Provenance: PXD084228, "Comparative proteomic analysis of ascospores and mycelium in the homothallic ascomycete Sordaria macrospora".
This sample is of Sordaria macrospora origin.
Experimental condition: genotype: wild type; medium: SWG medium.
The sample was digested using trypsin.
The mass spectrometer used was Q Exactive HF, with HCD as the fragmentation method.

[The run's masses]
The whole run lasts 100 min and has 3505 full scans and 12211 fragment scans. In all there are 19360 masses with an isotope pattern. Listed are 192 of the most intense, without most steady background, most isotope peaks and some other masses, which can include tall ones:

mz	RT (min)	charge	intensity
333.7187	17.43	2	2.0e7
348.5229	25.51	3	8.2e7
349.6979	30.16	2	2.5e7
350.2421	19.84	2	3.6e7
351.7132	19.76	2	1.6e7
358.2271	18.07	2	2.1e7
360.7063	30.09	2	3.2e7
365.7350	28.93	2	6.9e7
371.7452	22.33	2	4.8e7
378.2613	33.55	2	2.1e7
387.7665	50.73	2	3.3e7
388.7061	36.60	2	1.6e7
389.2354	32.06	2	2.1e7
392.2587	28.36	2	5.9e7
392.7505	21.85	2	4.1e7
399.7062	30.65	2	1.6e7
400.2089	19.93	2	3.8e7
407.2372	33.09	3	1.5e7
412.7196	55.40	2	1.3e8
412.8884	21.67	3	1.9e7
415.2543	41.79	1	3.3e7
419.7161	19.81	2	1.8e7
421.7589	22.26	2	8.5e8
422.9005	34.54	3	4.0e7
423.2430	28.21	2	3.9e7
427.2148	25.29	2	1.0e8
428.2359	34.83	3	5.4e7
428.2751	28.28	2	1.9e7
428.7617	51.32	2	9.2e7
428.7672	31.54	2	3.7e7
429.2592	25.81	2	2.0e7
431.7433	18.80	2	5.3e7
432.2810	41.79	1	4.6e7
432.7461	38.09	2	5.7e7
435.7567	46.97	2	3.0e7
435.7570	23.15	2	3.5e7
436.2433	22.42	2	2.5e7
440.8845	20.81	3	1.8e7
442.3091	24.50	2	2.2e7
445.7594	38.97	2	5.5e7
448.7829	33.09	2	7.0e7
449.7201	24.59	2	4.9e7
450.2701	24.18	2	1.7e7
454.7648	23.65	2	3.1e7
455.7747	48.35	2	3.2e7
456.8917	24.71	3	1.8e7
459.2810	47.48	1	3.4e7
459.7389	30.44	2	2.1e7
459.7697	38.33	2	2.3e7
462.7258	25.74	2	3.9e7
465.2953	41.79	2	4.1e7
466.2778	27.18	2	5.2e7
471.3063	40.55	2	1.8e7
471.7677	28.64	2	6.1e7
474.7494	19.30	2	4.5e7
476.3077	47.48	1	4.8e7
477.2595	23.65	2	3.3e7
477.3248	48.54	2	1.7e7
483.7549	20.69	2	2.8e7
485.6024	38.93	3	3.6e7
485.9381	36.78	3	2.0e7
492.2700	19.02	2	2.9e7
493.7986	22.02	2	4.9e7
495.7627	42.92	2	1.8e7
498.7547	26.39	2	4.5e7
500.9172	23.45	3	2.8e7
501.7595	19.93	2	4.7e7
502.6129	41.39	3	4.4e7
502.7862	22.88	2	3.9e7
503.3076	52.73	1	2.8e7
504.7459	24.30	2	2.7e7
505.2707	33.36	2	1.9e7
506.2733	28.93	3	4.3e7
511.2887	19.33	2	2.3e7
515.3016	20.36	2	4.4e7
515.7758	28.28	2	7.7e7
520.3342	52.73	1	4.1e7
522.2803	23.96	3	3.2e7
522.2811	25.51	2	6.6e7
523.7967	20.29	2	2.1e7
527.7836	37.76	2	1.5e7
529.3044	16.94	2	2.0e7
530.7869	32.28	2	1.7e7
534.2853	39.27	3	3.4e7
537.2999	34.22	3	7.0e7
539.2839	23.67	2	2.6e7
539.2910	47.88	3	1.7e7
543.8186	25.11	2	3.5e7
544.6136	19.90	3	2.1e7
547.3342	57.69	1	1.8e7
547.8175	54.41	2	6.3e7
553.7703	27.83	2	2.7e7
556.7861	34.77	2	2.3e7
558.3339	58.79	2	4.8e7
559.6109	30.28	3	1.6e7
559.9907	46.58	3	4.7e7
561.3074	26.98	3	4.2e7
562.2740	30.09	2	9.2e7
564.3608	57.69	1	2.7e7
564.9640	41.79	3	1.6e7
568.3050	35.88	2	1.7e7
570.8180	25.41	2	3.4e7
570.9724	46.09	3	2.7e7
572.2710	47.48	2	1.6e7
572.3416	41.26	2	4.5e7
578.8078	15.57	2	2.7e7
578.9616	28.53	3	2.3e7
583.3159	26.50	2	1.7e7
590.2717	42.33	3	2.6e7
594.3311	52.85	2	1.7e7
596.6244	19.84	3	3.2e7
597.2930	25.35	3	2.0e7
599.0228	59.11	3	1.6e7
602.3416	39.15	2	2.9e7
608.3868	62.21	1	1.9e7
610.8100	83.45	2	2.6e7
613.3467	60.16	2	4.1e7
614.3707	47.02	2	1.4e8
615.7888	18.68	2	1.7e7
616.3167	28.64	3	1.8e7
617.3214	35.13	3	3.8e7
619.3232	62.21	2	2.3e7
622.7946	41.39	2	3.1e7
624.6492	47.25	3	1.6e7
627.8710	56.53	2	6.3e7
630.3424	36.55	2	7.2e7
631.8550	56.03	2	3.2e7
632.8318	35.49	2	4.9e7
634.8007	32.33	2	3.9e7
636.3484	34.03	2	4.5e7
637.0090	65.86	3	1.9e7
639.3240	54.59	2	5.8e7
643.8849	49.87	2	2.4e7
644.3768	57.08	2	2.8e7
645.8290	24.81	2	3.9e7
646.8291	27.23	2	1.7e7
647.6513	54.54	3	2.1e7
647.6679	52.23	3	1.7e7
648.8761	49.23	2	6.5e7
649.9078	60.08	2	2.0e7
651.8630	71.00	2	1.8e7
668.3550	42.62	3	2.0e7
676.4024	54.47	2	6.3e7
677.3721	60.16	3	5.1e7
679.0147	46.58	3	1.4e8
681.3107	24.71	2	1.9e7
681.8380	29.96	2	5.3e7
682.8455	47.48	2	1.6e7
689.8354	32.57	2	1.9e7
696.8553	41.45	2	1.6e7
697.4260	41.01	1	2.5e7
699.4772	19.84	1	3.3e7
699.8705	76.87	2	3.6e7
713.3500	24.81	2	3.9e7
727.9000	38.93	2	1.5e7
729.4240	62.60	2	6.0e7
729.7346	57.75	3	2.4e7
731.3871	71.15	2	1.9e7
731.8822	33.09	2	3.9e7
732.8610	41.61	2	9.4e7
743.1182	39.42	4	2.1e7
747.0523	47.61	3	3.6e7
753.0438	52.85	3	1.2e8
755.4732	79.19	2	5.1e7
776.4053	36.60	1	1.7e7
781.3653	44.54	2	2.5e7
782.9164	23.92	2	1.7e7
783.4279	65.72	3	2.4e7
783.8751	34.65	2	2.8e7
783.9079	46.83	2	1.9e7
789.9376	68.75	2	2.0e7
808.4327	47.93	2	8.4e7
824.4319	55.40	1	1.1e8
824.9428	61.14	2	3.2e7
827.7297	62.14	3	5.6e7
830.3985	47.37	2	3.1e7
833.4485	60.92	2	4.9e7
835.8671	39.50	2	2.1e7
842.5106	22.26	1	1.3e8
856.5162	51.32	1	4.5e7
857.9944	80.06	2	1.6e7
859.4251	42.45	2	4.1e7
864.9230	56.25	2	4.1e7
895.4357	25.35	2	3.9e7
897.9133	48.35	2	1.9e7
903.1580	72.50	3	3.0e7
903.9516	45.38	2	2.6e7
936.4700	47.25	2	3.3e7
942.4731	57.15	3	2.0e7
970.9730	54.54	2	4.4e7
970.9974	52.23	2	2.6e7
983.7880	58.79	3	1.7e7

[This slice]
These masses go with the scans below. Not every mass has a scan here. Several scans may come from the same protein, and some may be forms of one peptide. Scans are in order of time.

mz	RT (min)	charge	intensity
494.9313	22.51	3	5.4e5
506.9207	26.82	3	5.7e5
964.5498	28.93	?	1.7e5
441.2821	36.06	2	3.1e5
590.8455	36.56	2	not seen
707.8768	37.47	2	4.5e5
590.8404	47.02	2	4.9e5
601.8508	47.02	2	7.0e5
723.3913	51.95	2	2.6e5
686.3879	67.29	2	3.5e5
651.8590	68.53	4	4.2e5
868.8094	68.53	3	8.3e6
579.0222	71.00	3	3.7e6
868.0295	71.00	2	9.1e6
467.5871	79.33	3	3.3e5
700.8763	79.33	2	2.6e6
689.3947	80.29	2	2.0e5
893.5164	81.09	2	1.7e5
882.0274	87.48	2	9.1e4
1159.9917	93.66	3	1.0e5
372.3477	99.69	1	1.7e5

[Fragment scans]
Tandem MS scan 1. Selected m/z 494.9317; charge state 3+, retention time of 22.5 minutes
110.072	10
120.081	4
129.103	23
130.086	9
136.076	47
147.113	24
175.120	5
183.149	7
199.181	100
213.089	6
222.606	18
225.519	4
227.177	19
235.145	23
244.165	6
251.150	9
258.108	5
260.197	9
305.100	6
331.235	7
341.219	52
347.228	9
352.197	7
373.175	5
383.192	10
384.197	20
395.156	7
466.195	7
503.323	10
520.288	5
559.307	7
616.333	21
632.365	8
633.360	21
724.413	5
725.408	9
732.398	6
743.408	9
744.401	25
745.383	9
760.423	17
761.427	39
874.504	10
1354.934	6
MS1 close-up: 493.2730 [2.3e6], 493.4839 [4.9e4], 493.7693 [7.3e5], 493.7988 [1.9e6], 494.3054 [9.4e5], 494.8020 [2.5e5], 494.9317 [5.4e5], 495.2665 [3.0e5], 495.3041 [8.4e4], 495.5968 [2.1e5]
Call: LHTVSVTEGPDSLK
P(correct): 0.99
Alternatives: none
Labelled peaks: imm H at 110.072, y1-18 at 129.103, y1-17 at 130.086, y1 at 147.113, b2 at 251.150, y2 at 260.197, y3 at 347.228, b3 at 352.197, b5-18 at 520.288, y5 at 559.307, y6 at 616.333, y7 at 745.383

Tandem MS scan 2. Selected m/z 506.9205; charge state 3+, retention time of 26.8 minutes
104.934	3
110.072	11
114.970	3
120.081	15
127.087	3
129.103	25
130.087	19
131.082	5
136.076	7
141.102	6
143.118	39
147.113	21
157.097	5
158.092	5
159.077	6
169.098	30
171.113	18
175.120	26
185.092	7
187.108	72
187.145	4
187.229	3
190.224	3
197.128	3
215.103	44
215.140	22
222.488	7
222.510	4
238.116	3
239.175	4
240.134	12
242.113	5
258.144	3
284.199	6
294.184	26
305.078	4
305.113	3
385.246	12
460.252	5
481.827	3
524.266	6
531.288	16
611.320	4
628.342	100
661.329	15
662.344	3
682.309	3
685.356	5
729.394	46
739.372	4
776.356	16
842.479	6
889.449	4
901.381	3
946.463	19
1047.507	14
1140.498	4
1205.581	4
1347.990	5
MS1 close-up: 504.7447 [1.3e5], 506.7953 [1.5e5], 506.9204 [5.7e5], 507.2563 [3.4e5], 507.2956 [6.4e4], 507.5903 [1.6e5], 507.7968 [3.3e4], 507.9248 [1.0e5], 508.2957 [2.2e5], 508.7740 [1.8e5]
Call: VDVGTTGLDHTEFK
P(correct): 0.99
Alternatives: none
Labelled peaks: imm H at 110.072, imm F at 120.081, y1-18 at 129.103, y1-17 at 130.087, y1 at 147.113, a2 at 187.108, b2 at 215.103, int VGT-18 at 240.134, int VGT at 258.144, y2 at 294.184, y4 at 524.266, y5 at 661.329, y6 at 776.356, y7 at 889.449, y8 at 946.463, y9 at 1047.507, y11 at 1205.581

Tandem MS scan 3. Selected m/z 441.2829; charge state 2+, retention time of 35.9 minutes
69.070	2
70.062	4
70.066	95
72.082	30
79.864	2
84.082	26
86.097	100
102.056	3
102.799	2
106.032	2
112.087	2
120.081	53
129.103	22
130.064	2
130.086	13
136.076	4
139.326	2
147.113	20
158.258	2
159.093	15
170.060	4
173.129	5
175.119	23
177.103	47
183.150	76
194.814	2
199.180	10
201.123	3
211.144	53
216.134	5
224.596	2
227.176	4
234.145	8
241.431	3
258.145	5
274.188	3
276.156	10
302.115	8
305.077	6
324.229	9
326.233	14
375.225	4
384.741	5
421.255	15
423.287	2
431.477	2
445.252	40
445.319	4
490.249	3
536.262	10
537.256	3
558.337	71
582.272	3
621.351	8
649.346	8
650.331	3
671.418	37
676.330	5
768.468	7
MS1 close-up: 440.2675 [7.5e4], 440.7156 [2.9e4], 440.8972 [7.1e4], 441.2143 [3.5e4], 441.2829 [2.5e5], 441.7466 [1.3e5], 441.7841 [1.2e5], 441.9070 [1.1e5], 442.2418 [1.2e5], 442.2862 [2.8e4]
Call: LPIIGNVR
P(correct): 0.99
Alternatives: none
Labelled peaks: imm P at 70.066, imm V at 72.082, imm L/I at 86.097, imm R-17 at 112.087, y1 at 175.119, a2 at 183.150, int II-28 at 199.180, b2 at 211.144, int II at 227.176, y2 at 274.188, b3 at 324.229, y7^2 at 384.741, y4 at 445.252, y5 at 558.337, y6 at 671.418, y7 at 768.468

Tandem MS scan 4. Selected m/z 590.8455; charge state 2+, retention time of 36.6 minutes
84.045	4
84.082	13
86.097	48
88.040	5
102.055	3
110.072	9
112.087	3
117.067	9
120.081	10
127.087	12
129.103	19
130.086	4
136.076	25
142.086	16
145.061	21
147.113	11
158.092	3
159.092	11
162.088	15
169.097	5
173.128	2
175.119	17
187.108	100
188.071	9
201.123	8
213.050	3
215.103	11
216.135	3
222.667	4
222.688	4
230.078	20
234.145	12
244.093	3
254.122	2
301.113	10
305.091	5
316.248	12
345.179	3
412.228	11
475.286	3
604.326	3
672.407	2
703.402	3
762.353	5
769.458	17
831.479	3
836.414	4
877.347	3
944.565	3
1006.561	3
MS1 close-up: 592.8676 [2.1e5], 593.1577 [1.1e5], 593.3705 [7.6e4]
Call: (fo)-INRPPISLSR
P(correct): 0.35
Alternatives: none
Labelled peaks: imm L/I at 86.097, imm R-17 at 112.087, b1 at 142.086, y1-17 at 158.092, y1 at 175.119, b3 at 412.228, y6 at 672.407, y7 at 769.458, b9 at 1006.561

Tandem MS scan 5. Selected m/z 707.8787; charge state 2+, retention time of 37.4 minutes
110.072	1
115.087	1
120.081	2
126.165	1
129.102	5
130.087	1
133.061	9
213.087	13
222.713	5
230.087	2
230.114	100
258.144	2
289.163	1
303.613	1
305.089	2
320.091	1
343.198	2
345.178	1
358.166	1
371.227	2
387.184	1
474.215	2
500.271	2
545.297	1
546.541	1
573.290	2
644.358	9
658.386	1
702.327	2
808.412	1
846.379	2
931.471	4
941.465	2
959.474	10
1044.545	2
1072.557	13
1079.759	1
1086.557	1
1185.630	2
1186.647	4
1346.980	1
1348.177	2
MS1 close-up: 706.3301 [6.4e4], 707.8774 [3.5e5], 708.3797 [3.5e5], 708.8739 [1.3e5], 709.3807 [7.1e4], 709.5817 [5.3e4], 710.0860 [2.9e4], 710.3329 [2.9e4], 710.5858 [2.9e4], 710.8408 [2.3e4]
Call: SKEEVESGLIIPN
P(correct): 0.99
Alternatives: none
Labelled peaks: y1 at 133.061, y2-17 at 213.087, y2 at 230.114, int KE at 258.144, y3 at 343.198, b3 at 345.178, int SGLI at 371.227, b4 at 474.215, a5 at 545.297, b5 at 573.290, b6 at 702.327, b8 at 846.379, a9 at 931.471, b9-18 at 941.465, b9 at 959.474, b10 at 1072.557, b11 at 1185.630

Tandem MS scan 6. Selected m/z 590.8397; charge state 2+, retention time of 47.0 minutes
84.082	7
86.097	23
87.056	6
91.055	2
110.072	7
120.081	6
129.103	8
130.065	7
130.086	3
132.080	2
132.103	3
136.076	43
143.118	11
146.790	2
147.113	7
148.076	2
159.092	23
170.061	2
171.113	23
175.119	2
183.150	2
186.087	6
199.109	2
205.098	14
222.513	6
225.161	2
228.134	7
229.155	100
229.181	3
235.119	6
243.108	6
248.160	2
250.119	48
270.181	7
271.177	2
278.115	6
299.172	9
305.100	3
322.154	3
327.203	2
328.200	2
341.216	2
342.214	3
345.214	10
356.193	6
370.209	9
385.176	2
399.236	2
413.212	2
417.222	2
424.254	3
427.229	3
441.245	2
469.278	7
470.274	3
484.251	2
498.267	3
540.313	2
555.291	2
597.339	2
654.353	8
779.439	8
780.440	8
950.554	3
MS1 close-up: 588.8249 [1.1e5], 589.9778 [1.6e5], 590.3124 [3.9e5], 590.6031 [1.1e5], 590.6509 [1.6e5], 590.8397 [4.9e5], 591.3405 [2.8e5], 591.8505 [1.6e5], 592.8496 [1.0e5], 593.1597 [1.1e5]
Call: AVVAGAAGGIGQPL
P(correct): 0.99
Alternatives: none
Labelled peaks: imm L/I at 86.097, y1 at 132.103, a2 at 143.118, b2 at 171.113, int AGG at 186.087, int VAG at 228.134, y2 at 229.155, b3 at 270.181, int IGQ at 299.172, int VVAG at 327.203, b4 at 341.216, int GIGQ at 356.193, b6 at 469.278, b7 at 540.313, b8 at 597.339, b9 at 654.353

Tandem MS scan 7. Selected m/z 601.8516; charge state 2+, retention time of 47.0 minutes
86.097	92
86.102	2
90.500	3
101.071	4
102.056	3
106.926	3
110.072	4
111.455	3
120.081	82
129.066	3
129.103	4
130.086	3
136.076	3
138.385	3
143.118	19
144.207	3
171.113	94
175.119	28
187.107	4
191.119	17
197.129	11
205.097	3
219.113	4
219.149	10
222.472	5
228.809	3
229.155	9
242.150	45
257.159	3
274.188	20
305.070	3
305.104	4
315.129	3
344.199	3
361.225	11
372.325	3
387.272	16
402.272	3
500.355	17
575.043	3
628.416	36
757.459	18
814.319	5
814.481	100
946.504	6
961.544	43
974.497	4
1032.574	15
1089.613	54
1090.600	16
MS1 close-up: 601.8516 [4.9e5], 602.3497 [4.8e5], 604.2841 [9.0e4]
Call: IGAFGEQLIVR
P(correct): 0.99
Alternatives: none
Labelled peaks: imm L/I at 86.097, imm Q at 101.071, imm E at 102.056, imm F at 120.081, int GA at 129.066, a2 at 143.118, b2 at 171.113, y1 at 175.119, int AF-28 at 191.119, int FG at 205.097, int AF at 219.113, b3 at 242.150, y2-17 at 257.159, y2 at 274.188, int GEQ at 315.129, y3 at 387.272, y4 at 500.355, y5 at 628.416, y6 at 757.459, y7 at 814.481, y8 at 961.544, y10 at 1089.613

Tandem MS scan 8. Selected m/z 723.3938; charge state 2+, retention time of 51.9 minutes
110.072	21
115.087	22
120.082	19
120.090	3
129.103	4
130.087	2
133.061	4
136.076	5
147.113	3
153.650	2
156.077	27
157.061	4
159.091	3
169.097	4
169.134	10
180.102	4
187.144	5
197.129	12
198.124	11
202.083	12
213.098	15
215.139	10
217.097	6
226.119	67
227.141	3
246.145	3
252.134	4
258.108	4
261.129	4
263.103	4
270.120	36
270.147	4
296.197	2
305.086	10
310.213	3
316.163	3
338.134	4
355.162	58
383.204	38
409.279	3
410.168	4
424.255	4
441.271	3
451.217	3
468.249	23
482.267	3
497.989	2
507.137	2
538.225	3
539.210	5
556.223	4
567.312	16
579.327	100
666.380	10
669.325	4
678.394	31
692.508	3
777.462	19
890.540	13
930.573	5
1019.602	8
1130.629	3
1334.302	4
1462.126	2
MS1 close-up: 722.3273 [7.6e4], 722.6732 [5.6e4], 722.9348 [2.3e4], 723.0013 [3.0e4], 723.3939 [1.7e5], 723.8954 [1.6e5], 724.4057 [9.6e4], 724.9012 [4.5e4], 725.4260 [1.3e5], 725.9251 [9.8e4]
Call: SNPQELVVPVIGGH
P(correct): 0.99
Alternatives: none
Labelled peaks: imm H at 110.072, y1 at 156.077, int VP-28 at 169.134, int VP at 197.129, int PQ-28 at 198.124, b2 at 202.083, y2 at 213.098, int PQ at 226.119, int QE at 258.108, y3 at 270.120, int VVP at 296.197, int PVI at 310.213, int PQE at 355.162, y4 at 383.204, int LVVP at 409.279, b4-17 at 410.168, int PVIGG at 424.255, int ELVV at 441.271, int PQEL at 468.249, y5 at 482.267, b5-18 at 538.225, b5-17 at 539.210, int PQELV at 567.312, y6 at 579.327, int PQELVV at 666.380, b6 at 669.325, y7 at 678.394, y8 at 777.462, y9 at 890.540, y10 at 1019.602, y11-17 at 1130.629

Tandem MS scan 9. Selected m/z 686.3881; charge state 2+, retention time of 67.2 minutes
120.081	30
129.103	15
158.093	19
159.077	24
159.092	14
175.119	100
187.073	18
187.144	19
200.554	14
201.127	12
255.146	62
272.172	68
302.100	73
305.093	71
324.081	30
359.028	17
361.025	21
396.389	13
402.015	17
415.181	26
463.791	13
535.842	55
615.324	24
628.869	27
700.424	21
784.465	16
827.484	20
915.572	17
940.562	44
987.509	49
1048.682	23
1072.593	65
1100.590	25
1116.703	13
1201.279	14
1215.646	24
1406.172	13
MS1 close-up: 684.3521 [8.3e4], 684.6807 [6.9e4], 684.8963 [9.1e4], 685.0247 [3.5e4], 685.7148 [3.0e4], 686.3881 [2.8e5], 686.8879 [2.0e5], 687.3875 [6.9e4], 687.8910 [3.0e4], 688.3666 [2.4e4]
Call: DADIIVIPAGIPR with a sodium ion in place of a proton (+21.982 Da); the site is not settled
P(correct): 0.60
Alternatives: KREQVVSLQER 0.05
Another sequence also explains some of the peaks.
Labelled peaks (best match): y1-17 at 158.093, a2 at 159.077, y1 at 175.119, b2 at 187.073, y2-17 at 255.146, y2 at 272.172, b3 at 324.081, y12^2 at 628.869, b10 at 987.509, y10 at 1048.682, a11 at 1072.593, b11 at 1100.590

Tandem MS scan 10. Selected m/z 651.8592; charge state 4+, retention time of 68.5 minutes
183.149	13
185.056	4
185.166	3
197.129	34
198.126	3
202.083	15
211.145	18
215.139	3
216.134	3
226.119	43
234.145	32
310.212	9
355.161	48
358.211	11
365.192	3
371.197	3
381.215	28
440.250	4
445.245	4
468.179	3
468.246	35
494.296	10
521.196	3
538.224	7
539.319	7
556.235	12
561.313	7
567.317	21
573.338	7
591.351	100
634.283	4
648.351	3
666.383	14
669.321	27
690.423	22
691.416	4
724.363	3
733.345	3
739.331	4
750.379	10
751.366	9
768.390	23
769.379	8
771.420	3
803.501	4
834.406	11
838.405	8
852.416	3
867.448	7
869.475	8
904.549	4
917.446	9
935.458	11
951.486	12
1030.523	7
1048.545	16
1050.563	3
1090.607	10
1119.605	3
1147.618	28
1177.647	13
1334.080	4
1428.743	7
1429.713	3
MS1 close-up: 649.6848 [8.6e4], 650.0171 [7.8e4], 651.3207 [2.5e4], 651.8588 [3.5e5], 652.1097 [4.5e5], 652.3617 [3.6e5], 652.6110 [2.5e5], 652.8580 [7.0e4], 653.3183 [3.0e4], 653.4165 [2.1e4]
Against scan 8, this peptide measures about 1158.63 Da heavier. Recurring here: that scan's b2 and b6. Moved by the same mass: that scan's y3 to 1428.743 (y14 here).
Call: SNPQELVVPVIGGHSGETIVPLFSK
P(correct): 0.99
Alternatives: none
Labelled peaks: int PL-28 at 183.149, b2-17 at 185.056, int VP at 197.129, int PQ-28 at 198.126, b2 at 202.083, int PL at 211.145, int TI at 215.139, y2-18 at 216.134, int PQ at 226.119, y2 at 234.145, int PVI at 310.212, int PQE at 355.161, int PLF at 358.211, int IGGH at 365.192, y3 at 381.215, int PLFS at 445.245, int PQEL at 468.246, y4 at 494.296, b5-18 at 538.224, b5 at 556.235, int PVIGGH at 561.313, int PQELV at 567.317, y5-18 at 573.338, y5 at 591.351, int PQELVV at 666.383, b6 at 669.321, y6 at 690.423, b7-18 at 750.379, b7-17 at 751.366, b7 at 768.390, y15^2 at 771.420, y7 at 803.501, b8 at 867.448, y17^2 at 869.475, y8 at 904.549, y10 at 1090.607, y11 at 1177.647, y14 at 1428.743

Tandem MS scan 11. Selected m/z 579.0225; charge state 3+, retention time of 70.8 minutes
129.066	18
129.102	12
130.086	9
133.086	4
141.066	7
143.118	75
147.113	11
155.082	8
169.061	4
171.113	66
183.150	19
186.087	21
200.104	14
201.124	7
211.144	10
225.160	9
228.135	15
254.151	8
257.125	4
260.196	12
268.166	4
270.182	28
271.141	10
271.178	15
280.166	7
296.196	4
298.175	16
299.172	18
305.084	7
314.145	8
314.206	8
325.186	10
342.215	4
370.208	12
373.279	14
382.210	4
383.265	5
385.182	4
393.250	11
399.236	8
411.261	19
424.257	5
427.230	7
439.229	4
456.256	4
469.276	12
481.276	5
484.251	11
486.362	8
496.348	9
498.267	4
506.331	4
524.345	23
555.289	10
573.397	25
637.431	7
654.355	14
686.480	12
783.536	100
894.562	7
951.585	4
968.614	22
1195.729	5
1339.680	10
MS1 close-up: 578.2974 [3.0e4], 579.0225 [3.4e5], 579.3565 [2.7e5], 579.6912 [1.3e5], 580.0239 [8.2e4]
Relative to scan 6, the neutral mass is about 554.38 Da heavier. Shared peaks include scan 6's b2, b3, b6 and b9. Moved by the same mass: that scan's y1 to 686.480 (y6 here), y2 to 783.536 (y7 here).
Call: AVVAGAAGGIGQPLSLLLK
P(correct): 0.99
Alternatives: none
Labelled peaks: int AG at 129.066, y1-18 at 129.102, y1-17 at 130.086, a2 at 143.118, y1 at 147.113, b2 at 171.113, int PL-28 at 183.150, int GQ at 186.087, int AGA at 200.104, int LS at 201.124, int PL at 211.144, int VAG at 228.135, int GAAG at 257.125, y2 at 260.196, b3 at 270.182, int AGAA at 271.141, int PLS-18 at 280.166, int LSL-18 at 296.196, int PLS at 298.175, int IGQ at 299.172, int LSL at 314.206, y3 at 373.279, y7-18^2 at 383.265, int PLSL at 411.261, b6 at 469.276, y4 at 486.362, int PLSLL at 524.345, y5 at 573.397, int PLSLLL at 637.431, b9 at 654.355, y6 at 686.480, y7 at 783.536, y8-17 at 894.562, y9-17 at 951.585, y9 at 968.614, y12 at 1195.729

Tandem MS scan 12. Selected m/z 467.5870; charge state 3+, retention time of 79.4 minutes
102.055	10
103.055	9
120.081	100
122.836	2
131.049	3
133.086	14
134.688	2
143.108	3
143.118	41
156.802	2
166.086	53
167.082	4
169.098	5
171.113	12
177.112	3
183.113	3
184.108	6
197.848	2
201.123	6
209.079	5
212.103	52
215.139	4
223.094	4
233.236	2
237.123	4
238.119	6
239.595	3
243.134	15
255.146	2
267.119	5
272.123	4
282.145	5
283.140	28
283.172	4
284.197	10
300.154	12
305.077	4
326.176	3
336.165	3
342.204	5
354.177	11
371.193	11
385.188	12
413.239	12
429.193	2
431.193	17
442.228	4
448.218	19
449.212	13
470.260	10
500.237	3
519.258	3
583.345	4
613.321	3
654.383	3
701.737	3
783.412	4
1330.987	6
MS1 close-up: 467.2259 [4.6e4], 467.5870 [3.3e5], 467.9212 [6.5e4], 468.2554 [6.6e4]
Call: GLIEVAAEVAPNAF
P(correct): 0.99
Alternatives: none
Labelled peaks: imm E at 102.055, imm F at 120.081, a2 at 143.118, y1 at 166.086, int AP at 169.098, b2 at 171.113, int PN-28 at 184.108, int PN at 212.103, int IE-28 at 215.139, y2 at 237.123, int IE at 243.134, int AAE at 272.123, int EVA-18 at 282.145, int APN at 283.140, b3 at 284.197, int EVA at 300.154, int IEV at 342.204, int APNA at 354.177, int EVAA at 371.193, b4 at 413.239, y4-17 at 431.193, y4 at 448.218, y5 at 519.258, b6 at 583.345, b7 at 654.383

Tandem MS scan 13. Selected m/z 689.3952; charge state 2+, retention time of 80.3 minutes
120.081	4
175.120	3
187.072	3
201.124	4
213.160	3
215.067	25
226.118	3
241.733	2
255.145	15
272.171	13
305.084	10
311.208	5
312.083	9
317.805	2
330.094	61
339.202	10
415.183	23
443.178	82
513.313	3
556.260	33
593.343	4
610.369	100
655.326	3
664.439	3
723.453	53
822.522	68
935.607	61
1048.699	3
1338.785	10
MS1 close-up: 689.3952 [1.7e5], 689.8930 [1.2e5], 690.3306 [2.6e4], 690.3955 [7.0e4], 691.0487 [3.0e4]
Call: (fo)-DADIIVIPAGIPR
P(correct): 0.85
Alternatives: none
Labelled peaks: y1 at 175.120, a2 at 187.072, int IV at 213.160, b2 at 215.067, int PAG at 226.118, y2-17 at 255.145, y2 at 272.171, b3-18 at 312.083, b3 at 330.094, int IPAG at 339.202, a4 at 415.183, b4 at 443.178, y5 at 513.313, b5 at 556.260, y6-17 at 593.343, y6 at 610.369, b6 at 655.326, y7 at 723.453, y8 at 822.522, y9 at 935.607, y10 at 1048.699

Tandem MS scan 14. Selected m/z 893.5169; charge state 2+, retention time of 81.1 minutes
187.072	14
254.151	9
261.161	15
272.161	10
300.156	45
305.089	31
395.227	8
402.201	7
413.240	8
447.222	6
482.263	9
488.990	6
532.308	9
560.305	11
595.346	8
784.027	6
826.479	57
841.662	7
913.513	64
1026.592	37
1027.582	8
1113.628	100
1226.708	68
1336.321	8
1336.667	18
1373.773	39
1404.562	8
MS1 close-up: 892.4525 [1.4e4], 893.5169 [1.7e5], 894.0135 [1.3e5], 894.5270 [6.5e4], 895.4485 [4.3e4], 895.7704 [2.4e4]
Call: EGILFLSISPGLVEVGR
P(correct): 0.90
Alternatives: none
Labelled peaks: b2 at 187.072, int LF at 261.161, a3 at 272.161, b3 at 300.156, b4-18 at 395.227, b4 at 413.240, b5 at 560.305, int PGLVEV at 595.346, y8 at 826.479, y9 at 913.513, y10 at 1026.592, y11 at 1113.628, y12 at 1226.708, y13 at 1373.773

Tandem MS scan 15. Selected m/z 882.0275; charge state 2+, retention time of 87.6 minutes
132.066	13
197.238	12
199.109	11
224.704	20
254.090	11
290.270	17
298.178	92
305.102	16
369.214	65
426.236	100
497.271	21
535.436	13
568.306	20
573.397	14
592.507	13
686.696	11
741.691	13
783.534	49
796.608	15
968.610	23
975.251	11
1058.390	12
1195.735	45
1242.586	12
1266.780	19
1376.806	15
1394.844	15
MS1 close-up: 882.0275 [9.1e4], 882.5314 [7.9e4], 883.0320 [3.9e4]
Against scan 11, this peptide measures about 27.99 Da heavier. Shared peaks include that scan's y5, y7, y9 and y12. Moved by the same mass: that scan's b2 to 199.109, b3 to 298.178, b6 to 497.271.
Call: (fo)-AVVAGAAGGIGQPLSLLLK
P(correct): 0.90
Alternatives: none
Labelled peaks: b2 at 199.109, b3 at 298.178, b4 at 369.214, b5 at 426.236, b6 at 497.271, b7 at 568.306, y5 at 573.397, y7 at 783.534, y9 at 968.610, y12 at 1195.735, y13 at 1266.780, y15-18 at 1376.806, y15 at 1394.844

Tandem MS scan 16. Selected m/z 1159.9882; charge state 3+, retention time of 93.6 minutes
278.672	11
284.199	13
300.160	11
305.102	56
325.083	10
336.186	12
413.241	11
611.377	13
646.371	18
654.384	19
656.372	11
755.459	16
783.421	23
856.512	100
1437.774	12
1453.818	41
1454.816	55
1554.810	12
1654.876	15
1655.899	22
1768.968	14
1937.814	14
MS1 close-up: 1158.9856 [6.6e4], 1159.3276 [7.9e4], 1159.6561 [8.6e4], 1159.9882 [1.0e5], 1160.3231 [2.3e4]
Call: GLIEVAAEVAPNAFILVISN(deam)PVNSTVPISAEVLK isolated at M+2
P(correct): 0.40
Alternatives: GLIEVAAEVAPNAFILVISNPVN(deam)STVPISAEVLK isolated at M+2 0.30; GLIEVAAEVAPN(deam)AFILVISNPVNSTVPISAEVLK isolated at M+2 0.10; GLIEVAAEVAPNAFILVISNPVNSTVPISAEVLK isolated at M+3 0.05
Either deamidation, or the instrument picked a heavier isotope.
Labelled peaks (best match): b3 at 284.199, b4 at 413.241, y6 at 646.371, b7 at 654.384, int PNAFIL at 656.372, b8 at 783.421, y8 at 856.512, y14 at 1453.818, y14 isotope at 1454.816, y16 at 1655.899, y17 at 1768.968

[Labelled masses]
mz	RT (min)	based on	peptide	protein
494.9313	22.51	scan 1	LHTVSVTEGPDSLK	SMP-30/Gluconolactonase/LRE-like region domain-containing protein (A0A8S8ZM65)
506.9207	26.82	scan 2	VDVGTTGLDHTEFK	SMP-30/Gluconolactonase/LRE-like region domain-containing protein (A0A8S8ZM65)
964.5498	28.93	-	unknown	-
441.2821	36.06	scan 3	LPIIGNVR	Chromosome transmission fidelity protein 4 (A0A8S8ZKU1)
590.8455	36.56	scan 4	(fo)-INRPPISLSR (only a guess)	Large ribosomal subunit protein uL15/eL18 domain-containing protein (A0A8S8ZWQ9), if the peptide is right
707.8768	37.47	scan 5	SKEEVESGLIIPN	SMP-30/Gluconolactonase/LRE-like region domain-containing protein (A0A8S8ZM65)
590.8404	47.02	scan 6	AVVAGAAGGIGQPL	Malate dehydrogenase (A0A8S8ZPP0)
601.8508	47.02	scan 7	IGAFGEQLIVR	Chromosome transmission fidelity protein 4 (A0A8S8ZKU1)
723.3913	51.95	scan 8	SNPQELVVPVIGGH	Malate dehydrogenase (A0A8S8ZPP0)
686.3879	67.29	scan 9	DADIIVIPAGIPR with a sodium ion in place of a proton (+21.982 Da) (unlocalised) (uncertain)	Malate dehydrogenase (A0A8S8ZPP0), if the peptide is right
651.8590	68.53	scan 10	SNPQELVVPVIGGHSGETIVPLFSK	Malate dehydrogenase (A0A8S8ZPP0)
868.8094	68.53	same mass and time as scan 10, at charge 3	SNPQELVVPVIGGHSGETIVPLFSK	Malate dehydrogenase (A0A8S8ZPP0)
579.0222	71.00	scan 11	AVVAGAAGGIGQPLSLLLK	Malate dehydrogenase (A0A8S8ZPP0)
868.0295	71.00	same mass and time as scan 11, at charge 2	AVVAGAAGGIGQPLSLLLK	Malate dehydrogenase (A0A8S8ZPP0)
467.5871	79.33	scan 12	GLIEVAAEVAPNAF	Malate dehydrogenase (A0A8S8ZPP0)
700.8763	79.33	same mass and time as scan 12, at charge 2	GLIEVAAEVAPNAF	Malate dehydrogenase (A0A8S8ZPP0)
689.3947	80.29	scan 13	(fo)-DADIIVIPAGIPR	Malate dehydrogenase (A0A8S8ZPP0)
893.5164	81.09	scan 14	EGILFLSISPGLVEVGR	Short chain dehydrogenase (A0A8S8ZXZ9)
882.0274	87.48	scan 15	(fo)-AVVAGAAGGIGQPLSLLLK	Malate dehydrogenase (A0A8S8ZPP0)
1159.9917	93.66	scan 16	GLIEVAAEVAPNAFILVISN(deam)PVNSTVPISAEVLK isolated at M+2 (uncertain)	Malate dehydrogenase (A0A8S8ZPP0)
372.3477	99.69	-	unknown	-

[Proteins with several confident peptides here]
- Scans 1, 2 and 5: 3 peptides of SMP-30/Gluconolactonase/LRE-like region domain-containing protein (SMACR_06488, A0A8S8ZM65). These scans cover residues 46-59, 153-165 and 290-303 of its 306 residues.
- Scans 3 and 7: 2 peptides of Chromosome transmission fidelity protein 4 (SMACR_00006, A0A8S8ZKU1). These scans cover residues 175-182 and 205-215 of its 347 residues.
- Scans 6, 8, 10, 11, 12, 13, 15 and 16: 7 peptides of Malate dehydrogenase (SMACR_07106, A0A8S8ZPP0). These scans cover residues 4-22, 70-82, 101-134 and 166-190 of its 331 residues. Scan 9 may belong here too.